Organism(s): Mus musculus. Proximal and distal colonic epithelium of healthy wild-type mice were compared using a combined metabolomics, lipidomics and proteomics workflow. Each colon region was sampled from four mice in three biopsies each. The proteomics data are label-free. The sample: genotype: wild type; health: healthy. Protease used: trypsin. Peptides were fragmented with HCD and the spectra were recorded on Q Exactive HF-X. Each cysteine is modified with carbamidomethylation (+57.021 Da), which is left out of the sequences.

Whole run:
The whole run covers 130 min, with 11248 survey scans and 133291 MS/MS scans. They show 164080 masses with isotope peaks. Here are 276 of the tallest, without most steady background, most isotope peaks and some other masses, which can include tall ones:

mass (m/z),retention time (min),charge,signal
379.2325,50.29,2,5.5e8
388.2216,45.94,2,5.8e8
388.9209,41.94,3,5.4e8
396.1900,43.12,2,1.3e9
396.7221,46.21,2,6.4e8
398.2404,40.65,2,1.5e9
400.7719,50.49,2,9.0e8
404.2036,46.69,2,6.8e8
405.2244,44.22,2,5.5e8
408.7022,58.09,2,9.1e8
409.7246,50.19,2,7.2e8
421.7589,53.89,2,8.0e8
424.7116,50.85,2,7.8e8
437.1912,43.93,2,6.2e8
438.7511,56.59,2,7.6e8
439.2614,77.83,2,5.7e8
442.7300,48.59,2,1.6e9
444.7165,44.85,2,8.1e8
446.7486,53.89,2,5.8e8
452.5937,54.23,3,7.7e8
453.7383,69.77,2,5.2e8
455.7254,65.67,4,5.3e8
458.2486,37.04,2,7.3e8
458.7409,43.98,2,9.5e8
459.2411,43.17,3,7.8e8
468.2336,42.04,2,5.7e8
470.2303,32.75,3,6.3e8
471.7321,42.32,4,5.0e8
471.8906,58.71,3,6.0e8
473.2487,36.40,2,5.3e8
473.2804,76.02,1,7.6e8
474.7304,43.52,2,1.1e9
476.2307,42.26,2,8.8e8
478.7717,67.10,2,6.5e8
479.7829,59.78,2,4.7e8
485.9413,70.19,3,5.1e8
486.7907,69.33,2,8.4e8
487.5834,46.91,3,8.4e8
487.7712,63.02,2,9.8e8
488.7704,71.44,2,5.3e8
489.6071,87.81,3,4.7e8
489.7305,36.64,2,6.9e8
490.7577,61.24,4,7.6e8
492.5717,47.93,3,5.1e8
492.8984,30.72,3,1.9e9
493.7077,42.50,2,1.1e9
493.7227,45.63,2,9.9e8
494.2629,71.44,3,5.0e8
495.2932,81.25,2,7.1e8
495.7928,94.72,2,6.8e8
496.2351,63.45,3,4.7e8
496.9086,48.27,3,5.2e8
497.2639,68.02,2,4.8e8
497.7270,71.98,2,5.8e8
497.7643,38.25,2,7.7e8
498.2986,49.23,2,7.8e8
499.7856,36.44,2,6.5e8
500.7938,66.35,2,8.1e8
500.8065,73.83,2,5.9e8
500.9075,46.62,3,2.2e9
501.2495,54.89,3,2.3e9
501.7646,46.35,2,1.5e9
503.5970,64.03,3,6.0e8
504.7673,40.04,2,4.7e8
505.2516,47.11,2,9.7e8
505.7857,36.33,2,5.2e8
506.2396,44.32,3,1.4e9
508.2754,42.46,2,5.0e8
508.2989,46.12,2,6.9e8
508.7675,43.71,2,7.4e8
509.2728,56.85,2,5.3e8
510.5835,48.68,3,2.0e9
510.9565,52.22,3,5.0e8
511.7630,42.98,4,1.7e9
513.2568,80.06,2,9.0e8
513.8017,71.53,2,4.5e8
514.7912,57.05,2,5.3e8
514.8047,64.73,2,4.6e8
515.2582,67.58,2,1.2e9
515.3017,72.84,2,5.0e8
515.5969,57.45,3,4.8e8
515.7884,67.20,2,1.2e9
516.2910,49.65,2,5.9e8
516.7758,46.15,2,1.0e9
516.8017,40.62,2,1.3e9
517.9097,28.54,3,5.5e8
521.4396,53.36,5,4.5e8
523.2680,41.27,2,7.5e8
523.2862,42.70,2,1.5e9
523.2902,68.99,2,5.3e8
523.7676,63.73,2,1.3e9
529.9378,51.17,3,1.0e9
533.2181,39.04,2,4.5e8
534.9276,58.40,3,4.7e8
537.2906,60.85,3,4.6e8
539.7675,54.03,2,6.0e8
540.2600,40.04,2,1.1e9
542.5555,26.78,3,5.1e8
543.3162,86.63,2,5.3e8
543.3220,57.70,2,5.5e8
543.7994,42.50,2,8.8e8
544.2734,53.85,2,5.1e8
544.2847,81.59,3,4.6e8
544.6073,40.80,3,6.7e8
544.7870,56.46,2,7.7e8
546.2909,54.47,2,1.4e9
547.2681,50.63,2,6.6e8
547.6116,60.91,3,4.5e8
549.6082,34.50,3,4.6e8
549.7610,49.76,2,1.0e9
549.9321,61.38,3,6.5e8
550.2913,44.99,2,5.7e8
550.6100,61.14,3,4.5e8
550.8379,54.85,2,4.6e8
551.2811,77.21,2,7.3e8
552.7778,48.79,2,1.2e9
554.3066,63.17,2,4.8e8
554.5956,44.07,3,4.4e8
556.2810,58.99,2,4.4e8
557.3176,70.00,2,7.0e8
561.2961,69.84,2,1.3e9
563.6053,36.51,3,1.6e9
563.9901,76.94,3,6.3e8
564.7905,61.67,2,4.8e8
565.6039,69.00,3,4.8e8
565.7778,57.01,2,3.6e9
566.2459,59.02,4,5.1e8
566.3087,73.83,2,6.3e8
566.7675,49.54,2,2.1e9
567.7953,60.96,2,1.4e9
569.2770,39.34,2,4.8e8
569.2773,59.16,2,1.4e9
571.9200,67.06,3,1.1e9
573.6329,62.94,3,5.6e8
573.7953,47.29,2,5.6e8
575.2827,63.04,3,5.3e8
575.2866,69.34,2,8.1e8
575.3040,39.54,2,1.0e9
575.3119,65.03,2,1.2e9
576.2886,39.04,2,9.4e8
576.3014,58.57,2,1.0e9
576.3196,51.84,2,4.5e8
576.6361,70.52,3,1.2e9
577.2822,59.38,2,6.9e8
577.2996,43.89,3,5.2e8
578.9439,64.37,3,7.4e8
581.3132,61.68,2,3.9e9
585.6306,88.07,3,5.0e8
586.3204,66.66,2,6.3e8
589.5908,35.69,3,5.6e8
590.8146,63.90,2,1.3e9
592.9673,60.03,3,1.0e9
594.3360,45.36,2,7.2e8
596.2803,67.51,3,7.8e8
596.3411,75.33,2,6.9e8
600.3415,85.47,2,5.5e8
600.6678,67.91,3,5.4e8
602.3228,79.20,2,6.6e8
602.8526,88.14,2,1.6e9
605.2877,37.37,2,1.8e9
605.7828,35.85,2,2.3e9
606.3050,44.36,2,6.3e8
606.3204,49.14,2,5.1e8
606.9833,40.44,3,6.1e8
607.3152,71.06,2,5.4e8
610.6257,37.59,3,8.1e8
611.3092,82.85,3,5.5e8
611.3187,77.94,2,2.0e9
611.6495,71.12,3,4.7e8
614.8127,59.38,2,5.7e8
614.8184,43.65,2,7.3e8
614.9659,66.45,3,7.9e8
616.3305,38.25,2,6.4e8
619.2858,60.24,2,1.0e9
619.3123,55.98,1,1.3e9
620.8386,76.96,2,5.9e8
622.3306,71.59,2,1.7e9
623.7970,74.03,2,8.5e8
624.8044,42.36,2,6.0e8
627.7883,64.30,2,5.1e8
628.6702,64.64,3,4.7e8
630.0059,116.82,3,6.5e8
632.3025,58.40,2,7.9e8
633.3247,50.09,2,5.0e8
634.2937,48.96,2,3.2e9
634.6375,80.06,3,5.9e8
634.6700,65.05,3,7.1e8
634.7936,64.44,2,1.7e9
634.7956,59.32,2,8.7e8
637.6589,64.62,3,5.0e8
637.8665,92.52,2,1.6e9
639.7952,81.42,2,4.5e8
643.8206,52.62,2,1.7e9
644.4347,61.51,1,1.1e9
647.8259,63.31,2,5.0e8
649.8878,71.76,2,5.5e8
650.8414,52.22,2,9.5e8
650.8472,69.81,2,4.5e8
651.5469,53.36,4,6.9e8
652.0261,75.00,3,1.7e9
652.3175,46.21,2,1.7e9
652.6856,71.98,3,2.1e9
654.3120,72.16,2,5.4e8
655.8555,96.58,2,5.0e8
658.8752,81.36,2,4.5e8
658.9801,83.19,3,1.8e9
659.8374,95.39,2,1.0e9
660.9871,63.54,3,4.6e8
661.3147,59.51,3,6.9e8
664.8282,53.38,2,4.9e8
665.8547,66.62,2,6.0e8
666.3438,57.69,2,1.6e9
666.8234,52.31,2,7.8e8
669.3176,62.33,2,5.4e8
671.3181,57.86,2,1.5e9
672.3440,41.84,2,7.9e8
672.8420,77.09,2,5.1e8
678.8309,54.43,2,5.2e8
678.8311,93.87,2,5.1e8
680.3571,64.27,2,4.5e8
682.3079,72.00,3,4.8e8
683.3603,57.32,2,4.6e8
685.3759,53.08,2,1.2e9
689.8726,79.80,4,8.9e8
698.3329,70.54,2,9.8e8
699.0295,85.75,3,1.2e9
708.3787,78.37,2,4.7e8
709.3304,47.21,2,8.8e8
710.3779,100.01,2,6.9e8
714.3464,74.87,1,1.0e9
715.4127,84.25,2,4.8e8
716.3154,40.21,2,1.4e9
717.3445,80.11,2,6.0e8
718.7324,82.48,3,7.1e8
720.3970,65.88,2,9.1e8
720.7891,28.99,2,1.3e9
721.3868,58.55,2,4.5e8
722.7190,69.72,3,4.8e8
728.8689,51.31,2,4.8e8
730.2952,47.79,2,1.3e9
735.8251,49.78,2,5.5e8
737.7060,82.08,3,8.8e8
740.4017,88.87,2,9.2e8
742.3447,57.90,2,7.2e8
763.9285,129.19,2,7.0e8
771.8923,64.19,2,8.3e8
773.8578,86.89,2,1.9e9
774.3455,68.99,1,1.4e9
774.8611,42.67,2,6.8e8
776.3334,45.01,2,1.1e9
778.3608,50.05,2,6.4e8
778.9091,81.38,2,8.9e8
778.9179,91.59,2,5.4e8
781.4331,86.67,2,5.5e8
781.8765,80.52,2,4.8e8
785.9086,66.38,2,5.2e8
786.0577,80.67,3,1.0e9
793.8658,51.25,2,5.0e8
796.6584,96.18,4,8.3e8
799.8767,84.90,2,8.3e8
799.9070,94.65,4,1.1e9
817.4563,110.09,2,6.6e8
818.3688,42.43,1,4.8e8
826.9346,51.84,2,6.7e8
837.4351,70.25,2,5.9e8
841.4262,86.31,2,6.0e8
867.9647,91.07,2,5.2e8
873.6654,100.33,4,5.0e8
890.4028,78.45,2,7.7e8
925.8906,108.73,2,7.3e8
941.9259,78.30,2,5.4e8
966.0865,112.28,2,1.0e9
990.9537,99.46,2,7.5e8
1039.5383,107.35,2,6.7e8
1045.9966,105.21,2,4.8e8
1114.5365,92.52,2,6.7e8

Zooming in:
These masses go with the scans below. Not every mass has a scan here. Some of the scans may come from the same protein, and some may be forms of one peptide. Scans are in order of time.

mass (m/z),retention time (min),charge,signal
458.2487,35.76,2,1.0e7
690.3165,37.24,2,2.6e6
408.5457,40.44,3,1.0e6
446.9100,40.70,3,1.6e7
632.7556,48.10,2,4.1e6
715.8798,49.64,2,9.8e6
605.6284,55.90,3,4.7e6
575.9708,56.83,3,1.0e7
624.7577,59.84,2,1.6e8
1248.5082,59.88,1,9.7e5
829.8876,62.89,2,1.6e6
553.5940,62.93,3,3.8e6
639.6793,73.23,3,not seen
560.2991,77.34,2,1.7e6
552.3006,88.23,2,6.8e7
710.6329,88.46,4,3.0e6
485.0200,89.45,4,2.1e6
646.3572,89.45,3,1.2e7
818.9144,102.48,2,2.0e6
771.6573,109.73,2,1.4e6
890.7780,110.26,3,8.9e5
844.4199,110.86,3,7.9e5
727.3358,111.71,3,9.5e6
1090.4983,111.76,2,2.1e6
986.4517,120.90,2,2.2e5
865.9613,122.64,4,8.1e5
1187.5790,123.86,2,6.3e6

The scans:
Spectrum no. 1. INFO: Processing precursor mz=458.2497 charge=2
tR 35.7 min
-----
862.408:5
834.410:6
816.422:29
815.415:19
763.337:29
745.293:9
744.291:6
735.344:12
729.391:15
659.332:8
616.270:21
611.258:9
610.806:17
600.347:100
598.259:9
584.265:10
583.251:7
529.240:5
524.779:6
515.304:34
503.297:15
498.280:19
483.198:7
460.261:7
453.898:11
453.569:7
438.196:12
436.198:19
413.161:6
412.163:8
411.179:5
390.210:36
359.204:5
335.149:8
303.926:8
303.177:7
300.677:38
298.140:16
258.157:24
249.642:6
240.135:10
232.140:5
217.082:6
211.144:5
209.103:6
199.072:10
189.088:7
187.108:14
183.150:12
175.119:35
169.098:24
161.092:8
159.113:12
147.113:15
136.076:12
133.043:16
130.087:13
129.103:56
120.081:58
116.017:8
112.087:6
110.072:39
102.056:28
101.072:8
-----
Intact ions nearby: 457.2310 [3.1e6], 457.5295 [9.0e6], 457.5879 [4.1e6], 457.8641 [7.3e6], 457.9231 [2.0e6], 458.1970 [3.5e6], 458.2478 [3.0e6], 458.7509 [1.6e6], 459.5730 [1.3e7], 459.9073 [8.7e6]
Call: VSEPISAGR 0.99
From: ABI family member 3 binding protein (Abi3bp, A0A338P6S8)
Annotation:
immonium E	102.06
immonium R-NH3	112.09
a2	159.11
b2-H2O	169.10
y1	175.12
b2	187.11
y2	232.14
b3-H2O	298.14
y6++	300.68
y3	303.18
y4	390.21
y5	503.30
y6	600.35
y7	729.39
y8	816.42

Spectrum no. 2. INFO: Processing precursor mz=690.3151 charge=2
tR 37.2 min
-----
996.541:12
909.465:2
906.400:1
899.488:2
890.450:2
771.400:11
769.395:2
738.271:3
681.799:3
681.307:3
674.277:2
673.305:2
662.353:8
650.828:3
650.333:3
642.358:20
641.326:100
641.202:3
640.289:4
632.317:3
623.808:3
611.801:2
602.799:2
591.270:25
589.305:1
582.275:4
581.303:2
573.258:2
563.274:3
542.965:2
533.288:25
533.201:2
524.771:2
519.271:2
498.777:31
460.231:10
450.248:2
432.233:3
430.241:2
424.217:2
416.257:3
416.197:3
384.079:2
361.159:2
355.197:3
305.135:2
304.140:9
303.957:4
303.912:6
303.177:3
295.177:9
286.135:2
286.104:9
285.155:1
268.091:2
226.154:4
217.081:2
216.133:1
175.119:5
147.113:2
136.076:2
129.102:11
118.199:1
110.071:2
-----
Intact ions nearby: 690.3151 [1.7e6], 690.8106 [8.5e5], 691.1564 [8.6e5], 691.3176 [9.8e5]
Call: unknown

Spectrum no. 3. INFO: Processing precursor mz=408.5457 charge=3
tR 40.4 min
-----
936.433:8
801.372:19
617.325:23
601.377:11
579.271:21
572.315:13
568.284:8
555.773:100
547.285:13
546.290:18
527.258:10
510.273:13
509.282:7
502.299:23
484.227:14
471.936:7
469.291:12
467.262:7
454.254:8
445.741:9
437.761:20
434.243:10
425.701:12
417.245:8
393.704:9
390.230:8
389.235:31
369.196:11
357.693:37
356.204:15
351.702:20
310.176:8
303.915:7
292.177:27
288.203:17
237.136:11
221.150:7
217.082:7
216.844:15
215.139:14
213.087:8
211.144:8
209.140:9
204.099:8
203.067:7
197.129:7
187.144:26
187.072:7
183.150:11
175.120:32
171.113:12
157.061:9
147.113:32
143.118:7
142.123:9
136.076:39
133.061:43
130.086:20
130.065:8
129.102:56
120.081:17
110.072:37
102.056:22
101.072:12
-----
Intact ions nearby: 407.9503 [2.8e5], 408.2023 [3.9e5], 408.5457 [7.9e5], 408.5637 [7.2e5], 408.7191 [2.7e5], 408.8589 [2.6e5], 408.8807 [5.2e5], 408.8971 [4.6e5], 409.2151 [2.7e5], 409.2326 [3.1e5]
Call: LGNRVEMNYK 0.90
From: Phosphorylated adapter RNA export protein (Phax, Q9JJT9)
Annotation:
immonium E	102.06
y1-H2O	129.10
y1-NH3	130.09
immonium Y	136.08
a2	143.12
y1	147.11
b2	171.11
y3-NH3++	204.10
y2	310.18
y8++	527.26
y9++	555.77

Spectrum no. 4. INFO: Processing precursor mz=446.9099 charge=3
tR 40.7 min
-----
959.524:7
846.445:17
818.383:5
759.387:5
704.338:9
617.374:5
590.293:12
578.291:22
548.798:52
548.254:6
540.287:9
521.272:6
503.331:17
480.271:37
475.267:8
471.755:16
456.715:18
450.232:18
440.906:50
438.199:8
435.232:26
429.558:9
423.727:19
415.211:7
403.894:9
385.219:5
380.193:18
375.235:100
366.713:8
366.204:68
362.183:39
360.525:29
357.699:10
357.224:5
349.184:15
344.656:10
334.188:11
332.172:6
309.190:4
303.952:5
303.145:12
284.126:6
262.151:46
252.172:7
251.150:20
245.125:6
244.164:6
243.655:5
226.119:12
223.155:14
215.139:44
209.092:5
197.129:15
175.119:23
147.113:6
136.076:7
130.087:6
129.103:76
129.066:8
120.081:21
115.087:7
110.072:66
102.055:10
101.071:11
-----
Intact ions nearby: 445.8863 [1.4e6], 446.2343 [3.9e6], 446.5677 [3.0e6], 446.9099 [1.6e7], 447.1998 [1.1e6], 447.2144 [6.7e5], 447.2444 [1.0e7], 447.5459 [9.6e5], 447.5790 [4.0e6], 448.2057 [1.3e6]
Call: ELHLDNNKLSR 0.99
From: Biglycan (Bgn, P28653)
Annotation:
a1	102.06
immonium H	110.07
y1	175.12
a2	215.14
int LH-CO	223.16
y4-NH3++	243.66
y2-NH3	245.13
int LH	251.15
y4++	252.17
y2	262.15
y5++	309.19
y3-H2O	357.22
y6-NH3++	357.70
b3-H2O	362.18
y9+++	366.20
y3	375.24
b3	380.19
y10+++	403.89
y7-NH3++	415.21
y7++	423.73
precursor-H2O+++	440.91
y8-NH3++	471.76
b4-H2O	475.27
y8++	480.27
y4	503.33
y9-NH3++	540.29
y9++	548.80
b5-H2O	590.29
y5	617.37
b6-H2O	704.34
b7-H2O	818.38
y7	846.45
y8	959.52

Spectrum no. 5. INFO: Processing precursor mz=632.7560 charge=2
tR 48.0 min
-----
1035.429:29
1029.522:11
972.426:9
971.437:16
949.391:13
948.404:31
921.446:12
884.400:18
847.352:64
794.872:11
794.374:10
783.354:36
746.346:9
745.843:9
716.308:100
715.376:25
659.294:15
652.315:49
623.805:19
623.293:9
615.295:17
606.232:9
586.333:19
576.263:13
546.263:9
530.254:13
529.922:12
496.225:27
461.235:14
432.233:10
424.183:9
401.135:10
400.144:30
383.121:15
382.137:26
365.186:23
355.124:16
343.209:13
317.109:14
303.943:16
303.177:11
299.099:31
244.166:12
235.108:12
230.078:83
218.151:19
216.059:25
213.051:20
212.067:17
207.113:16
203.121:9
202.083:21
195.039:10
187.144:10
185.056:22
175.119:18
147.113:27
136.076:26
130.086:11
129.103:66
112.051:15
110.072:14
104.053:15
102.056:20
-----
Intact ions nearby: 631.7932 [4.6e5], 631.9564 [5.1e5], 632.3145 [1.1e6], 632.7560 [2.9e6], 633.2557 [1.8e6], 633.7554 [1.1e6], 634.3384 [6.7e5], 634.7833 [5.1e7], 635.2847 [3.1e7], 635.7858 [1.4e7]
Call: DNSTMGYMM(+15.99)AK 0.95
From: Heat shock protein HSP 90-beta (Hsp90ab1, P11499)
Annotation:
immonium M	104.05
y1-H2O	129.10
y1-NH3	130.09
immonium Y	136.08
y1	147.11
a2	202.08
b2-H2O	212.07
b2-NH3	213.05
y2	218.15
b2	230.08
b3-H2O	299.10
b3	317.11
y3	365.19
b4-H2O	400.14
b4-NH3	401.14
y7++	424.18
y4	496.23
y6-CH4SO	652.32
y5	659.29
y6	716.31
y7-CH4SO	783.35
y7	847.35
y8-CH4SO	884.40
y8	948.40
y9-CH4SO	971.44
y9	1035.43

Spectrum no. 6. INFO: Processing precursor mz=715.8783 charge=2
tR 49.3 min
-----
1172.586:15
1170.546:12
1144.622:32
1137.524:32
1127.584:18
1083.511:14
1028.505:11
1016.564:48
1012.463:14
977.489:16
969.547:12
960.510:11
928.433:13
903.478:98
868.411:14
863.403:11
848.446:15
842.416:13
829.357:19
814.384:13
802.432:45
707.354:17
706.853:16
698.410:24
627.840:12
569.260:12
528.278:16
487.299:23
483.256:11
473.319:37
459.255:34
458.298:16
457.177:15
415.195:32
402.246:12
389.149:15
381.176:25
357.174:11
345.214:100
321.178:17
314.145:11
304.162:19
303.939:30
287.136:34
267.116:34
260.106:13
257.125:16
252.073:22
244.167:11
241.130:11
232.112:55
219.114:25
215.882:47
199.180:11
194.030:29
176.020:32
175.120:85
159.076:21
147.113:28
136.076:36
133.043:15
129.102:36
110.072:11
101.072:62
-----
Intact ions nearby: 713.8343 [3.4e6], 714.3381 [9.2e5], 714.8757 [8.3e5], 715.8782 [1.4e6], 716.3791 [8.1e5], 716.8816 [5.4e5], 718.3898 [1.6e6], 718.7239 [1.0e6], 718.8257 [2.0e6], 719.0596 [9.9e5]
Call: TGQQLTSEQLPTK 0.99
From: ABI family member 3 binding protein (Abi3bp, A0A338P6S8)
Annotation:
immonium Q	101.07
y1-H2O	129.10
y1	147.11
b2	159.08
b3	287.14
int GQQ	314.15
y3	345.21
b4	415.20
y4	458.30
b5	528.28
y11-H2O++	627.84
y7	802.43
y8	903.48
y9	1016.56
y10	1144.62
Likely interfering peptide: YMCENQATISSK (2+), giving y3 321.18, y8 848.45, y9 977.49, y10 1137.52

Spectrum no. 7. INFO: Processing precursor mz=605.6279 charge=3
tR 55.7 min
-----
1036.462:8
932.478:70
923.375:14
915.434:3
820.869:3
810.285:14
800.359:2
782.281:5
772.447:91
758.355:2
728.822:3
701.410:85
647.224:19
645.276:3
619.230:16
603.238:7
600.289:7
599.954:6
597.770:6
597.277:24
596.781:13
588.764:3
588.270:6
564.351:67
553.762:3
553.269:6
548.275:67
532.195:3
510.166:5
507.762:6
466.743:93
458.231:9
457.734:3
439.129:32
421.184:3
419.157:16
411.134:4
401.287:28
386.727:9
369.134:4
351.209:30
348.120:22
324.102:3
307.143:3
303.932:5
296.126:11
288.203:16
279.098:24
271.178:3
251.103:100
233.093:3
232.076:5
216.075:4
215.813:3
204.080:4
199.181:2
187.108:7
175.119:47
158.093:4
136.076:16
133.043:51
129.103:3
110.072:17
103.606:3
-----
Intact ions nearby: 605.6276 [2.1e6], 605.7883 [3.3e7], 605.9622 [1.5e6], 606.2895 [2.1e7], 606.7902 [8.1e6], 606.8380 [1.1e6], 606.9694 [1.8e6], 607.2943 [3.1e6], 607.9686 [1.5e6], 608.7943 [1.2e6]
Call: RSDEDYLYREELAR 0.60
From: NADPH--cytochrome P450 reductase (Por, P37040), if the peptide is right
Annotation:
immonium Y	136.08
y1-NH3	158.09
y1	175.12
precursor-NH3+++	599.95
y5-NH3	600.29
b5	603.24
b11++	728.82
b13++	820.87
Likely interfering peptide: DYCAHYLIR (2+), giving b2 279.10, y2 288.20, y3 401.29, b3 439.13, b4 510.17, y4 564.35, b5 647.22, y5 701.41, y6 772.45, b6 810.29, b7 923.38, y7 932.48, b8 1036.46

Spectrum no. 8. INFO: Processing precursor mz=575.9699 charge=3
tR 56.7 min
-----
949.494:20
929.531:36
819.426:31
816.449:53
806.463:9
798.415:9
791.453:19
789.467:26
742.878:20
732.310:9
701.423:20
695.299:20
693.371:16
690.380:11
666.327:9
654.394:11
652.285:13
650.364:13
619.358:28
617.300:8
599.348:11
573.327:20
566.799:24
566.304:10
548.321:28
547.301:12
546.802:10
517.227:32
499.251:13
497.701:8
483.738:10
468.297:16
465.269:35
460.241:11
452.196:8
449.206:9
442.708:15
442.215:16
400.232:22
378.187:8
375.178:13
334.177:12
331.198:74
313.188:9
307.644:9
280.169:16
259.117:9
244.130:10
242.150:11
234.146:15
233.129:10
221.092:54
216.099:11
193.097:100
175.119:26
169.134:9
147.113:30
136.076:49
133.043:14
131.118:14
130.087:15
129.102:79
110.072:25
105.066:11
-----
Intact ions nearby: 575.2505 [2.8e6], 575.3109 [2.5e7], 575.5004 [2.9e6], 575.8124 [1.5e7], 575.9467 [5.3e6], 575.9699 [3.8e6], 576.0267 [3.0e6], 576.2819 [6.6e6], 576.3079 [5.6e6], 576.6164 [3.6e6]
Call: IQSTYDQVHSVPVPR 0.90
From: ABI family member 3 binding protein (Abi3bp, A0A338P6S8)
Annotation:
immonium H	110.07
immonium Y	136.08
y1	175.12
b2	242.15
y4	468.30
y6	654.39
y13++	742.88
y7	791.45
Likely interfering peptide: GYLDKLEPSK (2+), giving y1 147.11, b2 221.09, y2 234.15, y3 331.20, b3 334.18, b4 449.21, y4 460.24, y5 573.33, b6 690.38, y6 701.42, y7 816.45, b7 819.43, y8 929.53

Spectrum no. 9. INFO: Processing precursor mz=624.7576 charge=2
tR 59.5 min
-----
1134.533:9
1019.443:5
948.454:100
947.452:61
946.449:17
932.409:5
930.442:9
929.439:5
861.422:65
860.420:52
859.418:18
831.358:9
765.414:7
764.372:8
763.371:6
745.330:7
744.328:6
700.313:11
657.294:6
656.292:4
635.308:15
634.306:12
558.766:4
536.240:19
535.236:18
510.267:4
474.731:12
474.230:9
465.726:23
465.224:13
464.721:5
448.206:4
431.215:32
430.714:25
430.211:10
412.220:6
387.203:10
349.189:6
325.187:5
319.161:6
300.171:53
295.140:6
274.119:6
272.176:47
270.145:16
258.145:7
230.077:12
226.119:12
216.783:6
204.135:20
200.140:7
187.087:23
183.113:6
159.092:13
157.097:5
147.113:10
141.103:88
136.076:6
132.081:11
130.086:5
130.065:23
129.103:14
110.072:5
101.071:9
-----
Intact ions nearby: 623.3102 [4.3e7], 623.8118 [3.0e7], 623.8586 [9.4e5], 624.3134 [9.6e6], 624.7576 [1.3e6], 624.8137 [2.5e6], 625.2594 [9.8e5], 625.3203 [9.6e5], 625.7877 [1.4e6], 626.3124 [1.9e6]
Compared with scan 5, this peptide measures about 16.00 Da lighter. Recurring here: scan 5's b2 and y1. Moved by the same mass: that scan's y3 to 349.19, y6 to 700.31, y7 to 831.36, y8 to 932.41, y9 to 1019.44.
Call: DNSTMGYMMAK 0.90
From: Heat shock protein HSP 90-beta (Hsp90ab1, P11499)
Annotation:
y1-H2O	129.10
y1-NH3	130.09
immonium Y	136.08
y1	147.11
y2-H2O	200.14
b2	230.08
y3	349.19
y6	700.31
y7	831.36
y8	932.41
y9	1019.44
Likely interfering peptide: LWSPQVSEDGK (2+), giving y2 204.14, b2 300.17, y3 319.16, b3 387.20, y4 448.21, y5 535.24, y6 634.31, y8 859.42, y9 946.45

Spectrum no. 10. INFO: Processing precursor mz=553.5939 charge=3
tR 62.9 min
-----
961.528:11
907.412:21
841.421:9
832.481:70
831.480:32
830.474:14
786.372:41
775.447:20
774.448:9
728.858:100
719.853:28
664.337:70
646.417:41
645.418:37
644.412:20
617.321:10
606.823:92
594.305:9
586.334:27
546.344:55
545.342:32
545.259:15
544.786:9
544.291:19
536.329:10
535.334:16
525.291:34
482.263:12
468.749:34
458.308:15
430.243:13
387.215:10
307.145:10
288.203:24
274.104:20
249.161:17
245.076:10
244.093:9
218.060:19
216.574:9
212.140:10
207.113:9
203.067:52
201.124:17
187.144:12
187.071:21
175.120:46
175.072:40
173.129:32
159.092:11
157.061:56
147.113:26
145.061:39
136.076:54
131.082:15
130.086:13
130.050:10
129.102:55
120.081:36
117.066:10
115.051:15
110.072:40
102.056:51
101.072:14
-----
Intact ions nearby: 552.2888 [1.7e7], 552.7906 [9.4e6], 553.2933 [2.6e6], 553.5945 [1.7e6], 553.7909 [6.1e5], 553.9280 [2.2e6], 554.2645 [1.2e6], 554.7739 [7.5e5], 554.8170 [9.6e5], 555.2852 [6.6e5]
Call: SDEDYLYREELAR 0.99
From: NADPH--cytochrome P450 reductase (Por, P37040)
Annotation:
immonium E	102.06
immonium Y	136.08
a2	175.07
y1	175.12
b2	203.07
y6++	387.22
y7++	468.75
y8++	525.29
y9++	606.82
y5	617.32
y10++	664.34
y11-H2O++	719.85
y11++	728.86
y12++	786.37
Likely interfering peptide: SGEGEVSGLLR (2+), giving b2 145.06, b3 274.10, y2 288.20, y4 458.31, y5 545.34, y6 644.41, y8 830.47

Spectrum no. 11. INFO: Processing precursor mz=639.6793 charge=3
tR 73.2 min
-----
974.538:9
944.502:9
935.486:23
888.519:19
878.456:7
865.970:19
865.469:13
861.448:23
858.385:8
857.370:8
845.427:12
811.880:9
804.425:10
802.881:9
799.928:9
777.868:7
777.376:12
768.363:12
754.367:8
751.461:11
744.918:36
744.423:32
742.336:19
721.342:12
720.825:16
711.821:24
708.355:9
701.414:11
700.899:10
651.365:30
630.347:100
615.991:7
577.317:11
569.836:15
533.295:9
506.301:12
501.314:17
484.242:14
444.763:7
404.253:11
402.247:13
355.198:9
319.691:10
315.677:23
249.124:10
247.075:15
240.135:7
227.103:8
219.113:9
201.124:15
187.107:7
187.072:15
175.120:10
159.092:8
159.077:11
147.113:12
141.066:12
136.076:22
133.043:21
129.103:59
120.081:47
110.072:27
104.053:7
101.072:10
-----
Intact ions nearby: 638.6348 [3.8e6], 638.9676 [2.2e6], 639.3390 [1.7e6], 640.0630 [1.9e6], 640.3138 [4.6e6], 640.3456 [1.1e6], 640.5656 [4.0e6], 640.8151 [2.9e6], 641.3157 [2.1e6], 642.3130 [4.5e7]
Call: FPGQSVYHIKWIQWK 0.90
From: Ubiquitin carboxyl-terminal hydrolase MINDY-2 (Mindy2, Q6PDI6)
Annotation:
immonium Q	101.07
immonium H	110.07
immonium F	120.08
y1-H2O	129.10
immonium Y	136.08
y1	147.11
immonium W	159.09
y6++	444.76
y7++	501.31
y8++	569.84
y9++	651.37
y10++	700.90
y11++	744.42
y11++ 13C	744.92
y12-NH3++	799.93
y6	888.52

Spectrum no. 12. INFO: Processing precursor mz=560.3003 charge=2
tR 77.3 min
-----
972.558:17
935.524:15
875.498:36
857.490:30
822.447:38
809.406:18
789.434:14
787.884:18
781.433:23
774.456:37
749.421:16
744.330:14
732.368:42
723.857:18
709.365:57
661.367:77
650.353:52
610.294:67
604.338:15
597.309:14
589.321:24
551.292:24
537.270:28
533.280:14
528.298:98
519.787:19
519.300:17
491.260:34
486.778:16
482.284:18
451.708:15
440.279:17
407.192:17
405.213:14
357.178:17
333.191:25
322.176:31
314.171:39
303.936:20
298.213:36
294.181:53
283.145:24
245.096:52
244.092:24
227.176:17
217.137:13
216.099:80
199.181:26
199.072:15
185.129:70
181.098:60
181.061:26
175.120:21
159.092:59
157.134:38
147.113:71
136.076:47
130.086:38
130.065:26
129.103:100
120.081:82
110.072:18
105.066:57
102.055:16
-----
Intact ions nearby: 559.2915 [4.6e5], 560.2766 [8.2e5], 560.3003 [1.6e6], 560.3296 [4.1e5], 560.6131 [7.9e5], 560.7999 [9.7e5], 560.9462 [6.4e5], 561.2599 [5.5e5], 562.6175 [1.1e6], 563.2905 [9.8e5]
Call: M(+15.99)PTLGLGTWK 0.99
From: Aldo-keto reductase family 1 member B1 (Akr1b1, P45376)
Annotation:
y1-H2O	129.10
y1-NH3	130.09
y1	147.11
immonium W	159.09
b2-CH4SO	181.10
b2	245.10
y6-H2O++	322.18
y2	333.19
y9++	486.78
y4	491.26
precursor-CH4SO++	528.30
precursor-H2O++	551.29
y5	604.34
y6	661.37
y7	774.46
y8-H2O	857.49
y8	875.50
y9	972.56
Likely interfering peptide: QDLGSPEGIALDHLGR (3+), giving y1 175.12, b2 244.09, b3 357.18, y4 482.28, y5 597.31, y7 781.43

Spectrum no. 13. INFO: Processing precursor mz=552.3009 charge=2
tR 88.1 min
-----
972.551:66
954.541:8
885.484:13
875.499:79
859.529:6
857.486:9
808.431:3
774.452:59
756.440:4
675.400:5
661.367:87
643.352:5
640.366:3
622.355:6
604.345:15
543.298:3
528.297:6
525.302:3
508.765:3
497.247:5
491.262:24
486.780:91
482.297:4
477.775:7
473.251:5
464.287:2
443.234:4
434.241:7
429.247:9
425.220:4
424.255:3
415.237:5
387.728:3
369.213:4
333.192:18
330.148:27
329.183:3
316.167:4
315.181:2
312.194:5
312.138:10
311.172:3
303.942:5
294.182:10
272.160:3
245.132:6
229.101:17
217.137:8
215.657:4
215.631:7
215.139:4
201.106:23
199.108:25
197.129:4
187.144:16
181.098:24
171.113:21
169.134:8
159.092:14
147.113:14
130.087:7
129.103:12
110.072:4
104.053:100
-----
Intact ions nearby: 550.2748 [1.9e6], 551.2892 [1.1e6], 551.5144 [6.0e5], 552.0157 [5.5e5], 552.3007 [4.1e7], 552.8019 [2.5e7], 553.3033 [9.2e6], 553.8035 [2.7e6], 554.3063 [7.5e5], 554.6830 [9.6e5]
Relative to scan 12, this peptide measures about 16.00 Da lighter. Shared peaks include that scan's y2, y4, y5, y6, y7, y8, y9 and y9++. Shifted by that mass: scan 12's b2 to 229.10.
Call: MPTLGLGTWK 0.99
From: Aldo-keto reductase family 1 member B1 (Akr1b1, P45376)
Annotation:
immonium M	104.05
y1-H2O	129.10
y1-NH3	130.09
y1	147.11
immonium W	159.09
int LG	171.11
int PT-H2O	181.10
int TL-CO	187.14
int TL-H2O	197.13
int PT	199.11
a2	201.11
int TL	215.14
b2	229.10
int TLG	272.16
int PTL-H2O	294.18
b3-H2O	312.14
int PTL	312.19
y2-H2O	315.18
y2-NH3	316.17
int GLGT	329.18
b3	330.15
y2	333.19
int PTLG	369.21
y7++	387.73
a4	415.24
b4-H2O	425.22
y8-H2O++	429.25
y3	434.24
b4	443.23
y4-H2O	473.25
y9-H2O++	477.78
int PTLGL	482.30
y9++	486.78
y4	491.26
precursor-H2O++	543.30
y5	604.35
y6-H2O	643.35
y6	661.37
y7-H2O	756.44
y7	774.45
y8-H2O	857.49
y8	875.50
y9-H2O	954.54
y9	972.55

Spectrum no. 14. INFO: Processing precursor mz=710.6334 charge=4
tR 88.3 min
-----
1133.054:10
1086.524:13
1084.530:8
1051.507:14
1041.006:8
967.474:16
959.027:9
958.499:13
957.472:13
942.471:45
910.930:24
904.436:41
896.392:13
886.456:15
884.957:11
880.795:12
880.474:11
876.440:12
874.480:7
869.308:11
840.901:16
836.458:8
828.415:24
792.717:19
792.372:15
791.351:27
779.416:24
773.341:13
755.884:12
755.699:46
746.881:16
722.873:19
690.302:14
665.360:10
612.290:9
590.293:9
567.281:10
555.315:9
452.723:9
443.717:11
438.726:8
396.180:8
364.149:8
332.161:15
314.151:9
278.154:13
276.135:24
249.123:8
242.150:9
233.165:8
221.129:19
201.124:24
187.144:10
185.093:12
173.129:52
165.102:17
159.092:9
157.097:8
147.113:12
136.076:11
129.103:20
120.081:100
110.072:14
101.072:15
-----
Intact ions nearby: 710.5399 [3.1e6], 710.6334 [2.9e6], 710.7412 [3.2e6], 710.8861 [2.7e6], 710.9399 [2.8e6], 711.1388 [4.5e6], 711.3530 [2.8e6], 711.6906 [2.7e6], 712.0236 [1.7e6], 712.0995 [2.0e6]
Call: TVPKEISPDTTLLDLQNNDISELRK 0.90
From: Biglycan (Bgn, P28653)
Annotation:
immonium Q	101.07
y1-H2O	129.10
y1	147.11
a2	173.13
b2	201.12
b5	555.32
y11++	665.36
y12++	722.87
y13++	779.42
y23+++	880.47

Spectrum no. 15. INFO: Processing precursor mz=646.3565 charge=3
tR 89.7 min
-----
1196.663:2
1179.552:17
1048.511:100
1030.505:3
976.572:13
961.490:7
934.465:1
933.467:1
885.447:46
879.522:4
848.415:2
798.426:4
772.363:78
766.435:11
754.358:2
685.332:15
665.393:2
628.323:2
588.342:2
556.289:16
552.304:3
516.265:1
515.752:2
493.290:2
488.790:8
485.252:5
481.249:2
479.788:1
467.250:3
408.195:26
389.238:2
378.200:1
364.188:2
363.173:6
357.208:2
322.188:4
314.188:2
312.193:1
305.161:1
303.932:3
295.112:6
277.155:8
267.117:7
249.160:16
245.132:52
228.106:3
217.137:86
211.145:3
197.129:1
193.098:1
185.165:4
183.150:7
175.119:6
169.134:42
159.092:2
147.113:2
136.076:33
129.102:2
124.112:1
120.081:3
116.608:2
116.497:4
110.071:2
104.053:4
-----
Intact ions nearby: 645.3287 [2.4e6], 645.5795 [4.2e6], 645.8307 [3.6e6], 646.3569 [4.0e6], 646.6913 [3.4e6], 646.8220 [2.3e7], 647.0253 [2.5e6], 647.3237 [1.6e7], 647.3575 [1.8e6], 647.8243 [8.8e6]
Call: KHSQFIGYPITLYLEK 0.90
From: Heat shock protein HSP 90-beta (Hsp90ab1, P11499)
Annotation:
immonium H	110.07
immonium F	120.08
y1-H2O	129.10
immonium Y	136.08
y1	147.11
y3	389.24
y8-H2O++	479.79
b4	481.25
y8++	488.79
y4	552.30
b5	628.32
y5	665.39
y6	766.44
b7	798.43
y7	879.52
b8	961.49
y8	976.57
y10	1196.66
Likely interfering peptide: IMYLSEAYFR (2+), giving y1 175.12, b2 245.13, y2 322.19, b3 408.20, y3 485.25, y4 556.29, y5 685.33, y6 772.36, y7 885.45, y8 1048.51, y9 1179.55

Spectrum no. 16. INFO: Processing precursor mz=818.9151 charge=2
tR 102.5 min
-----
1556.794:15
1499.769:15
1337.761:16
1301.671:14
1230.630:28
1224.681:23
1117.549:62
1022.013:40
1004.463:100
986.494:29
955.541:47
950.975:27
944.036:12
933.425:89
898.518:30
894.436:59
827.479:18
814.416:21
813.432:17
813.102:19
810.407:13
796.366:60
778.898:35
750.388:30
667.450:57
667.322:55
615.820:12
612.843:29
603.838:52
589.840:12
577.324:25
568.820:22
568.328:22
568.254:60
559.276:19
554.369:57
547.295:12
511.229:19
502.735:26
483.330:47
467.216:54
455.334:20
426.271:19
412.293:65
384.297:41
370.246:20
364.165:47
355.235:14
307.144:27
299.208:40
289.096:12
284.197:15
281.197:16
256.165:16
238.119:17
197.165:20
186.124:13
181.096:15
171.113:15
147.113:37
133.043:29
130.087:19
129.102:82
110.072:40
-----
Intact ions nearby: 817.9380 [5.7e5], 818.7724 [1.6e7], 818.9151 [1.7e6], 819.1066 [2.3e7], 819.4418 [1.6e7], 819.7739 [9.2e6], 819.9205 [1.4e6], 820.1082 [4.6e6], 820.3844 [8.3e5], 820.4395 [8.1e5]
Call: RAQDFVQWLMNTK 0.60
From: Pro-glucagon (Gcg, P55095), if the peptide is right
Annotation:
y1-H2O	129.10
y1-NH3	130.09
y1	147.11
precursor-NH3++	810.41
Likely interfering peptide: KGLIAAICAGPTALLAHEVGFGCK (3+), giving b2 186.12, b3 299.21, y2 307.14, y3 364.17, b4 412.29, b5 483.33, b6 554.37, y5 568.25, y6 667.32, b7 667.45, y7 796.37, b8 827.48, b9 898.52, y8 933.43, b10 955.54, y9 1004.46, y10 1117.55, b13 1224.68, y11 1230.63, y12 1301.67, b14 1337.76, y14 1499.77, y15 1556.79

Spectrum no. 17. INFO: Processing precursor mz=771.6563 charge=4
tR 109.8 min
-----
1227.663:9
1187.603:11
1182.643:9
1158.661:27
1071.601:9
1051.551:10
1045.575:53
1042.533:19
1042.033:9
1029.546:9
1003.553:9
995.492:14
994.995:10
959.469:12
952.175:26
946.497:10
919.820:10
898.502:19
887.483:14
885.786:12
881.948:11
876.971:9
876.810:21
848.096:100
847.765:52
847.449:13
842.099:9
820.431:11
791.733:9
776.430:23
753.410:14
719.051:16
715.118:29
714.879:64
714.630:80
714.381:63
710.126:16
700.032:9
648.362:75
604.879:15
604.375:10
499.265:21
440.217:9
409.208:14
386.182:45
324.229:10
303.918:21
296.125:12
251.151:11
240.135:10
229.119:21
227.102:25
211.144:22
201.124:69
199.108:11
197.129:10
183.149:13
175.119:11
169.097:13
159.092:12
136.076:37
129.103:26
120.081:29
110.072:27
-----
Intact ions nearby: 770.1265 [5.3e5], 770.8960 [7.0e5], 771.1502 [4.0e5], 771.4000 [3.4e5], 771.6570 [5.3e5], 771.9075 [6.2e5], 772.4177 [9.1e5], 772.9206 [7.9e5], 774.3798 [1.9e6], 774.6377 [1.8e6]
Call: DLPETLDELHLDHN(+0.98)KIQAIELEDLLR 0.30 or DLPETLDELHLDHNKIQAIELEDLLR picked at isotope +1 0.25 or DLPETLDELHLDHNKIQ(+0.98)AIELEDLLR 0.05
From: Biglycan (Bgn, P28653) (or a close relative), if the peptide is right
Annotation for the leading candidate:
immonium H	110.07
y1	175.12
a2	201.12
b2	229.12
y11-NH3++	648.36
y24++++	714.63
y24++++ 13C	714.88
y7	887.48
y17++	1029.55
b18++	1042.53
y9	1071.60
y10-NH3	1182.64

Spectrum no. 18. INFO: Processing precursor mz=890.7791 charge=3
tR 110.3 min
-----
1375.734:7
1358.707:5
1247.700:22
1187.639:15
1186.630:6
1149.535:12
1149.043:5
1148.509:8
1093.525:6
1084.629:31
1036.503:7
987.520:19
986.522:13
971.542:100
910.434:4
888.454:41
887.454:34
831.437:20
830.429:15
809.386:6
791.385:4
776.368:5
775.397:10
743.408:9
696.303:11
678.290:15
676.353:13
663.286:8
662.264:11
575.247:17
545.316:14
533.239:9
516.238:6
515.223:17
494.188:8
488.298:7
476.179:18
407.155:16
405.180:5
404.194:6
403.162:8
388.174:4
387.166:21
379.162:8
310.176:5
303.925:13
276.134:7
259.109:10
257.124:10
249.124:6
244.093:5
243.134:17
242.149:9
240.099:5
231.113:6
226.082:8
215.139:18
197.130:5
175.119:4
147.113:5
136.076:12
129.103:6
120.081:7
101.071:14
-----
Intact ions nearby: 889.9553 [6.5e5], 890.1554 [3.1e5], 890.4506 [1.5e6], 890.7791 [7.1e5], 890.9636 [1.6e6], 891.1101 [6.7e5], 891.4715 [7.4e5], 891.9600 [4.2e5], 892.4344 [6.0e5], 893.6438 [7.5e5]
Call: EIIQNGPVQAIMQVHEDFFYYK picked at isotope +1 0.80
From: Tubulointerstitial nephritis antigen-like (Tinag, Q9WUR0), if the peptide is right
Annotation:
immonium Q	101.07
immonium F	120.08
y1-H2O	129.10
immonium Y	136.08
y1	147.11
a2	215.14
b2	243.13
y2	310.18
y17++	1036.50
y18++	1093.53
y8	1148.51
y19-NH3++	1149.04
y19-NH3++ 13C	1149.54

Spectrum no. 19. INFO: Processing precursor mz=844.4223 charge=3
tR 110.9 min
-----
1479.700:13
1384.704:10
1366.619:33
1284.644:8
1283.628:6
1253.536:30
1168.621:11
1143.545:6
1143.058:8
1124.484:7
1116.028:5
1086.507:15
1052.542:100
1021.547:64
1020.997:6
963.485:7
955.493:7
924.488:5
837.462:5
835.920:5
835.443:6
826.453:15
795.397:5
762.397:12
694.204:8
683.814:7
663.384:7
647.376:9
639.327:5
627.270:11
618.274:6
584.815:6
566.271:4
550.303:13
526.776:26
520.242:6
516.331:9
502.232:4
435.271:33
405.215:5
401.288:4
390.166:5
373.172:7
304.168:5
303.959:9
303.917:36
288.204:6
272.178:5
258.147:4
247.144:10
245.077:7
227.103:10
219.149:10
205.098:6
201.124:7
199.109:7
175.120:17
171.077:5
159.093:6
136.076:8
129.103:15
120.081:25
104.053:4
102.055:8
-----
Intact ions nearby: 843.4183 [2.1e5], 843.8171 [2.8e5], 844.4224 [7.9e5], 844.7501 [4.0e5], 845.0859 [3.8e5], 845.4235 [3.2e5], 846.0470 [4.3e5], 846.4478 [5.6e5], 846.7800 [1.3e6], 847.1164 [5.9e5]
Call: RVFIMDSCDELIPEYLN(+0.98)FIR 0.90
From: Heat shock protein HSP 90-beta (Hsp90ab1, P11499)
Annotation:
immonium E	102.06
immonium M	104.05
immonium F	120.08
immonium Y	136.08
y1	175.12
int PE-CO	199.11
int VF-CO	219.15
int PE	227.10
int DE	245.08
int VF	247.14
y2	288.20
int PEY	390.17
y6-NH3++	405.22
y3	435.27
b4	516.33
y8++	526.78
y4	550.30
b10++	627.27
b5	647.38
y5	663.38
b11++	683.81
b6	762.40
y6	826.45
y7	955.49
y8	1052.54
b9	1124.48
b10	1253.54
b11	1366.62
b12	1479.70

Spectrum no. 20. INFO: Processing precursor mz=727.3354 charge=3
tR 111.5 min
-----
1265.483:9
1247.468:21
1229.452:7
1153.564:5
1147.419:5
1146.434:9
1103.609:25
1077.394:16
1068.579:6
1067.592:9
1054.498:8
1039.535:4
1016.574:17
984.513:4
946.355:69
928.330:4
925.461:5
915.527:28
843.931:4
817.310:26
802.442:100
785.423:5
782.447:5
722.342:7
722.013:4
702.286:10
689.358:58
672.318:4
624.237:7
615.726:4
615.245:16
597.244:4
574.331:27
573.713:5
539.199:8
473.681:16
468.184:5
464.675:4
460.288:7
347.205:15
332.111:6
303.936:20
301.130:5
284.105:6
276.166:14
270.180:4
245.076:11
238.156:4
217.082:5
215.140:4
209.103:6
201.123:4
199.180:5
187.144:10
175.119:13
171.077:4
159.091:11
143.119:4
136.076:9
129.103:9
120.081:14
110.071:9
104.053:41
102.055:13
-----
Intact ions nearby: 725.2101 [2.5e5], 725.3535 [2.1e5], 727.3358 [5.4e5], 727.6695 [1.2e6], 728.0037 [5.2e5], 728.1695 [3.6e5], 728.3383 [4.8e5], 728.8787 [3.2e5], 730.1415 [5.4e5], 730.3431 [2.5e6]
Call: HADGSFSDEMSTILDNLATR 0.99
From: Pro-glucagon (Gcg, P55095)
Annotation:
immonium E	102.06
immonium M	104.05
immonium H	110.07
immonium F	120.08
y1	175.12
int TI-CO	187.14
b2	209.10
int TI	215.14
int DE-CO	217.08
int DE	245.08
y2	276.17
int SDE	332.11
y3	347.21
y4	460.29
b9-H2O++	464.68
b5	468.18
b9++	473.68
b10++	539.20
b11-H2O++	573.71
y5	574.33
b6-H2O	597.24
b12-H2O++	624.24
y6	689.36
b7	702.29
y7-NH3	785.42
y7	802.44
b8	817.31
y8	915.53
b9	946.36
y9	1016.57
b10	1077.39
y10	1103.61
b12-H2O	1247.47
b12	1265.48

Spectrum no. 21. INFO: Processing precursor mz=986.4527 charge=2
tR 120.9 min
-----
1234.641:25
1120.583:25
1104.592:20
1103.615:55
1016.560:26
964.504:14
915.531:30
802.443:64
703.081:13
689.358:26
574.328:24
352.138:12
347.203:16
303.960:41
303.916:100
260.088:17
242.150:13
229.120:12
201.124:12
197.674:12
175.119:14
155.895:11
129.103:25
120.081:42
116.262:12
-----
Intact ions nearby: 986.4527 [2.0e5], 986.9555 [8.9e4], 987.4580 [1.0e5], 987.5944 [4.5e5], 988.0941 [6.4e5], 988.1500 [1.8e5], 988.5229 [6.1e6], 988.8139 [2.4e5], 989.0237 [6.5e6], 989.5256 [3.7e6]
Relative to scan 20, the neutral mass is about 208.09 Da lighter. The peaks in common include scan 20's y1, y3, y5, y6, y7, y8, y9 and y10. Moved by the same mass: scan 20's b5 to 260.09 (b3 here).
Call: DGSFSDEMSTILDNLATR 0.99
From: Pro-glucagon (Gcg, P55095)
Annotation:
immonium F	120.08
y1	175.12
int LD-CO	201.12
int LD	229.12
b3	260.09
y3	347.20
y5	574.33
y6	689.36
y7	802.44
y8	915.53
y9	1016.56
y10	1103.62
y11	1234.64

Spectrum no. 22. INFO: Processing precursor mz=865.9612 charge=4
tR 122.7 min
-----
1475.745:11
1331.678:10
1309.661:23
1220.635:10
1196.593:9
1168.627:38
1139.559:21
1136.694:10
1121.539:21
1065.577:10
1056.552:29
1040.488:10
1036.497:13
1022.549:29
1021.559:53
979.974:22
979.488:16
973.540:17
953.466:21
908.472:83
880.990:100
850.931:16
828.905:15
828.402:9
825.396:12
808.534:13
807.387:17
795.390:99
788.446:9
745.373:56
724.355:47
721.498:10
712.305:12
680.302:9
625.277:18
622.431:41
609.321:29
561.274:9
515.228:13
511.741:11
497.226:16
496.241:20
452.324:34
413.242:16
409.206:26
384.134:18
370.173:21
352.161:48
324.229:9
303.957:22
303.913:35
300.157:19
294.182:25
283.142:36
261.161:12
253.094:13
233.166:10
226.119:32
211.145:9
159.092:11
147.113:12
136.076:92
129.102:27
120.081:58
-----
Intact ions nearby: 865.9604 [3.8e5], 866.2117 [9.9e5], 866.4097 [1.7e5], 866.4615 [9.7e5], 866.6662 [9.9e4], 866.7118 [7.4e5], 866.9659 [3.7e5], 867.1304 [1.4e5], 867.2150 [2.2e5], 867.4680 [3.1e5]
Call: DHMIQSLQSVGLKPLIPQGSYFLIADISDFK 0.99
From: Kynurenine--oxoglutarate transaminase 1 (Kyat1, Q8BTY1)
Annotation:
immonium F	120.08
y1-H2O	129.10
immonium Y	136.08
y1	147.11
int PL	211.15
int PQ	226.12
int FL-CO	233.17
b2	253.09
int FL	261.16
int PQG	283.14
y2	294.18
int IAD	300.16
int PLI	324.23
int PQGS	370.17
b3	384.13
y3	409.21
int LIAD	413.24
int LKPL	452.32
y4	496.24
b4	497.23
b9-H2O++	511.74
b10-H2O++	561.27
y5	609.32
b5	625.28
int PQGSYF	680.30
b6	712.31
y6	724.36
y7	795.39
b7-H2O	807.39
b7	825.40
y15++	850.93
b16++	880.99
y8	908.47
b8	953.47
y9	1021.56
b9	1040.49
b29+++	1056.55
b20++	1065.58
b10-H2O	1121.54
b10	1139.56
y10	1168.63
b11	1196.59
b22++	1220.64
b12	1309.66
y11	1331.68
y13	1475.75

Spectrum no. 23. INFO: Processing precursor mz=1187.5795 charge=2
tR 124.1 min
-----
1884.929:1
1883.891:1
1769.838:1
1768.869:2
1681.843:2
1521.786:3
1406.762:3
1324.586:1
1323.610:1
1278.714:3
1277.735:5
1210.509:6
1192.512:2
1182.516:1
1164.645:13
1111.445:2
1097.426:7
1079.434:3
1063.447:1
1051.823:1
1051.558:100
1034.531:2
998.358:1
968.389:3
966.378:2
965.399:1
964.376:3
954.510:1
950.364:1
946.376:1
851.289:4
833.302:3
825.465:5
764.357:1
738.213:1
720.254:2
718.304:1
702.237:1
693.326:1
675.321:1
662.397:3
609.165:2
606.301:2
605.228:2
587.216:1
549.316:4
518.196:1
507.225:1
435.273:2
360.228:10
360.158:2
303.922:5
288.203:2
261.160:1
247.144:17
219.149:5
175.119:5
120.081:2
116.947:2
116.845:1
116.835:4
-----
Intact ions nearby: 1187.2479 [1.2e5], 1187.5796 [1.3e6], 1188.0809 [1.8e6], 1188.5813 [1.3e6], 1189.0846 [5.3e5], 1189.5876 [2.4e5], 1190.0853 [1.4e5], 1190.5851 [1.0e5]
Relative to scan 19, this peptide measures about 157.10 Da lighter. Recurring here: that scan's y1, y2 and y3.
Call: VFIMDSCDELIPEYLNFIR 0.99
From: Heat shock protein HSP 90-beta (Hsp90ab1, P11499)
Annotation:
immonium F	120.08
y1	175.12
a2	219.15
b2	247.14
int FI	261.16
y2	288.20
int IMD	360.16
b3	360.23
y3	435.27
int FIMD	507.23
int CDEL	518.20
y4	549.32
b5	606.30
y5	662.40
b6-H2O	675.32
b6	693.33
y6	825.47
b8-H2O	950.36
y7	954.51
b8	968.39
y8-NH3	1034.53
y8	1051.56
b9-H2O	1079.43
b9	1097.43
y9	1164.65
a10	1182.52
b10-H2O	1192.51
b10	1210.51
y10	1277.74
b11	1323.61
y11	1406.76
y12	1521.79
y13	1681.84
y14	1768.87
y15	1883.89

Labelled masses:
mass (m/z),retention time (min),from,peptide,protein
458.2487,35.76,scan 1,VSEPISAGR,Abi3bp
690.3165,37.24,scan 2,unassigned,-
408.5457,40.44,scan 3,LGNRVEMNYK,Phax
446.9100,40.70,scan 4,ELHLDNNKLSR,Bgn
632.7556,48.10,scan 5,DNSTMGYMM(+15.99)AK,Hsp90ab1
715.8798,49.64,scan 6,TGQQLTSEQLPTK,Abi3bp
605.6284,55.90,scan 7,RSDEDYLYREELAR (uncertain),"Por, if the peptide is right"
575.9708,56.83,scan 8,IQSTYDQVHSVPVPR,Abi3bp
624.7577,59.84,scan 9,DNSTMGYMMAK,Hsp90ab1
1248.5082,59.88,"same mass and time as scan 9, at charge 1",DNSTMGYMMAK,Hsp90ab1
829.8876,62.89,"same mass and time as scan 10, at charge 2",SDEDYLYREELAR,Por
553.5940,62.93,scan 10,SDEDYLYREELAR,Por
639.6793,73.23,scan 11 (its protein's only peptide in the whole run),FPGQSVYHIKWIQWK,Mindy2 (rests on one peptide)
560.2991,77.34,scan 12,M(+15.99)PTLGLGTWK,Akr1b1
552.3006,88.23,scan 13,MPTLGLGTWK,Akr1b1
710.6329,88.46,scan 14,TVPKEISPDTTLLDLQNNDISELRK,Bgn
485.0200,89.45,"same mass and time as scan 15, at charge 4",KHSQFIGYPITLYLEK,Hsp90ab1
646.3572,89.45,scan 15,KHSQFIGYPITLYLEK,Hsp90ab1
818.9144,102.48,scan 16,RAQDFVQWLMNTK (uncertain),"Gcg, if the peptide is right"
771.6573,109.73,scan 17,DLPETLDELHLDHN(+0.98)KIQAIELEDLLR (only a guess),"Bgn (or a close relative), if the peptide is right"
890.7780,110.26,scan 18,EIIQNGPVQAIMQVHEDFFYYK picked at isotope +1 (uncertain),"Tinag, if the peptide is right"
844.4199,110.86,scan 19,RVFIMDSCDELIPEYLN(+0.98)FIR,Hsp90ab1
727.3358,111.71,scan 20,HADGSFSDEMSTILDNLATR,Gcg
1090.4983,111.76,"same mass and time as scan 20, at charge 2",HADGSFSDEMSTILDNLATR,Gcg
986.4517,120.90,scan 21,DGSFSDEMSTILDNLATR,Gcg
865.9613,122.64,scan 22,DHMIQSLQSVGLKPLIPQGSYFLIADISDFK,Kyat1
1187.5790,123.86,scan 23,VFIMDSCDELIPEYLNFIR,Hsp90ab1

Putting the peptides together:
- Scans 1, 6 and 8: 3 peptides of ABI family member 3 binding protein (Abi3bp, A0A338P6S8). These scans cover residues 223-237, 1499-1507 and 1586-1598 of its 1637 residues.
- Scans 4 and 14: 2 peptides of Biglycan (Bgn, P28653). These scans cover residues 84-108 and 282-292 of its 369 residues. Scan 17 may belong here too.
- Scans 5, 9, 15, 19 and 23: 4 peptides of Heat shock protein HSP 90-beta (Hsp90ab1, P11499). These scans cover residues 204-219, 359-378 and 613-623 of its 724 residues.
- Scans 20 and 21: 2 peptides of Pro-glucagon (Gcg, P55095). These scans cover residues 146-165 of its 180 residues. Scan 16 may belong here too.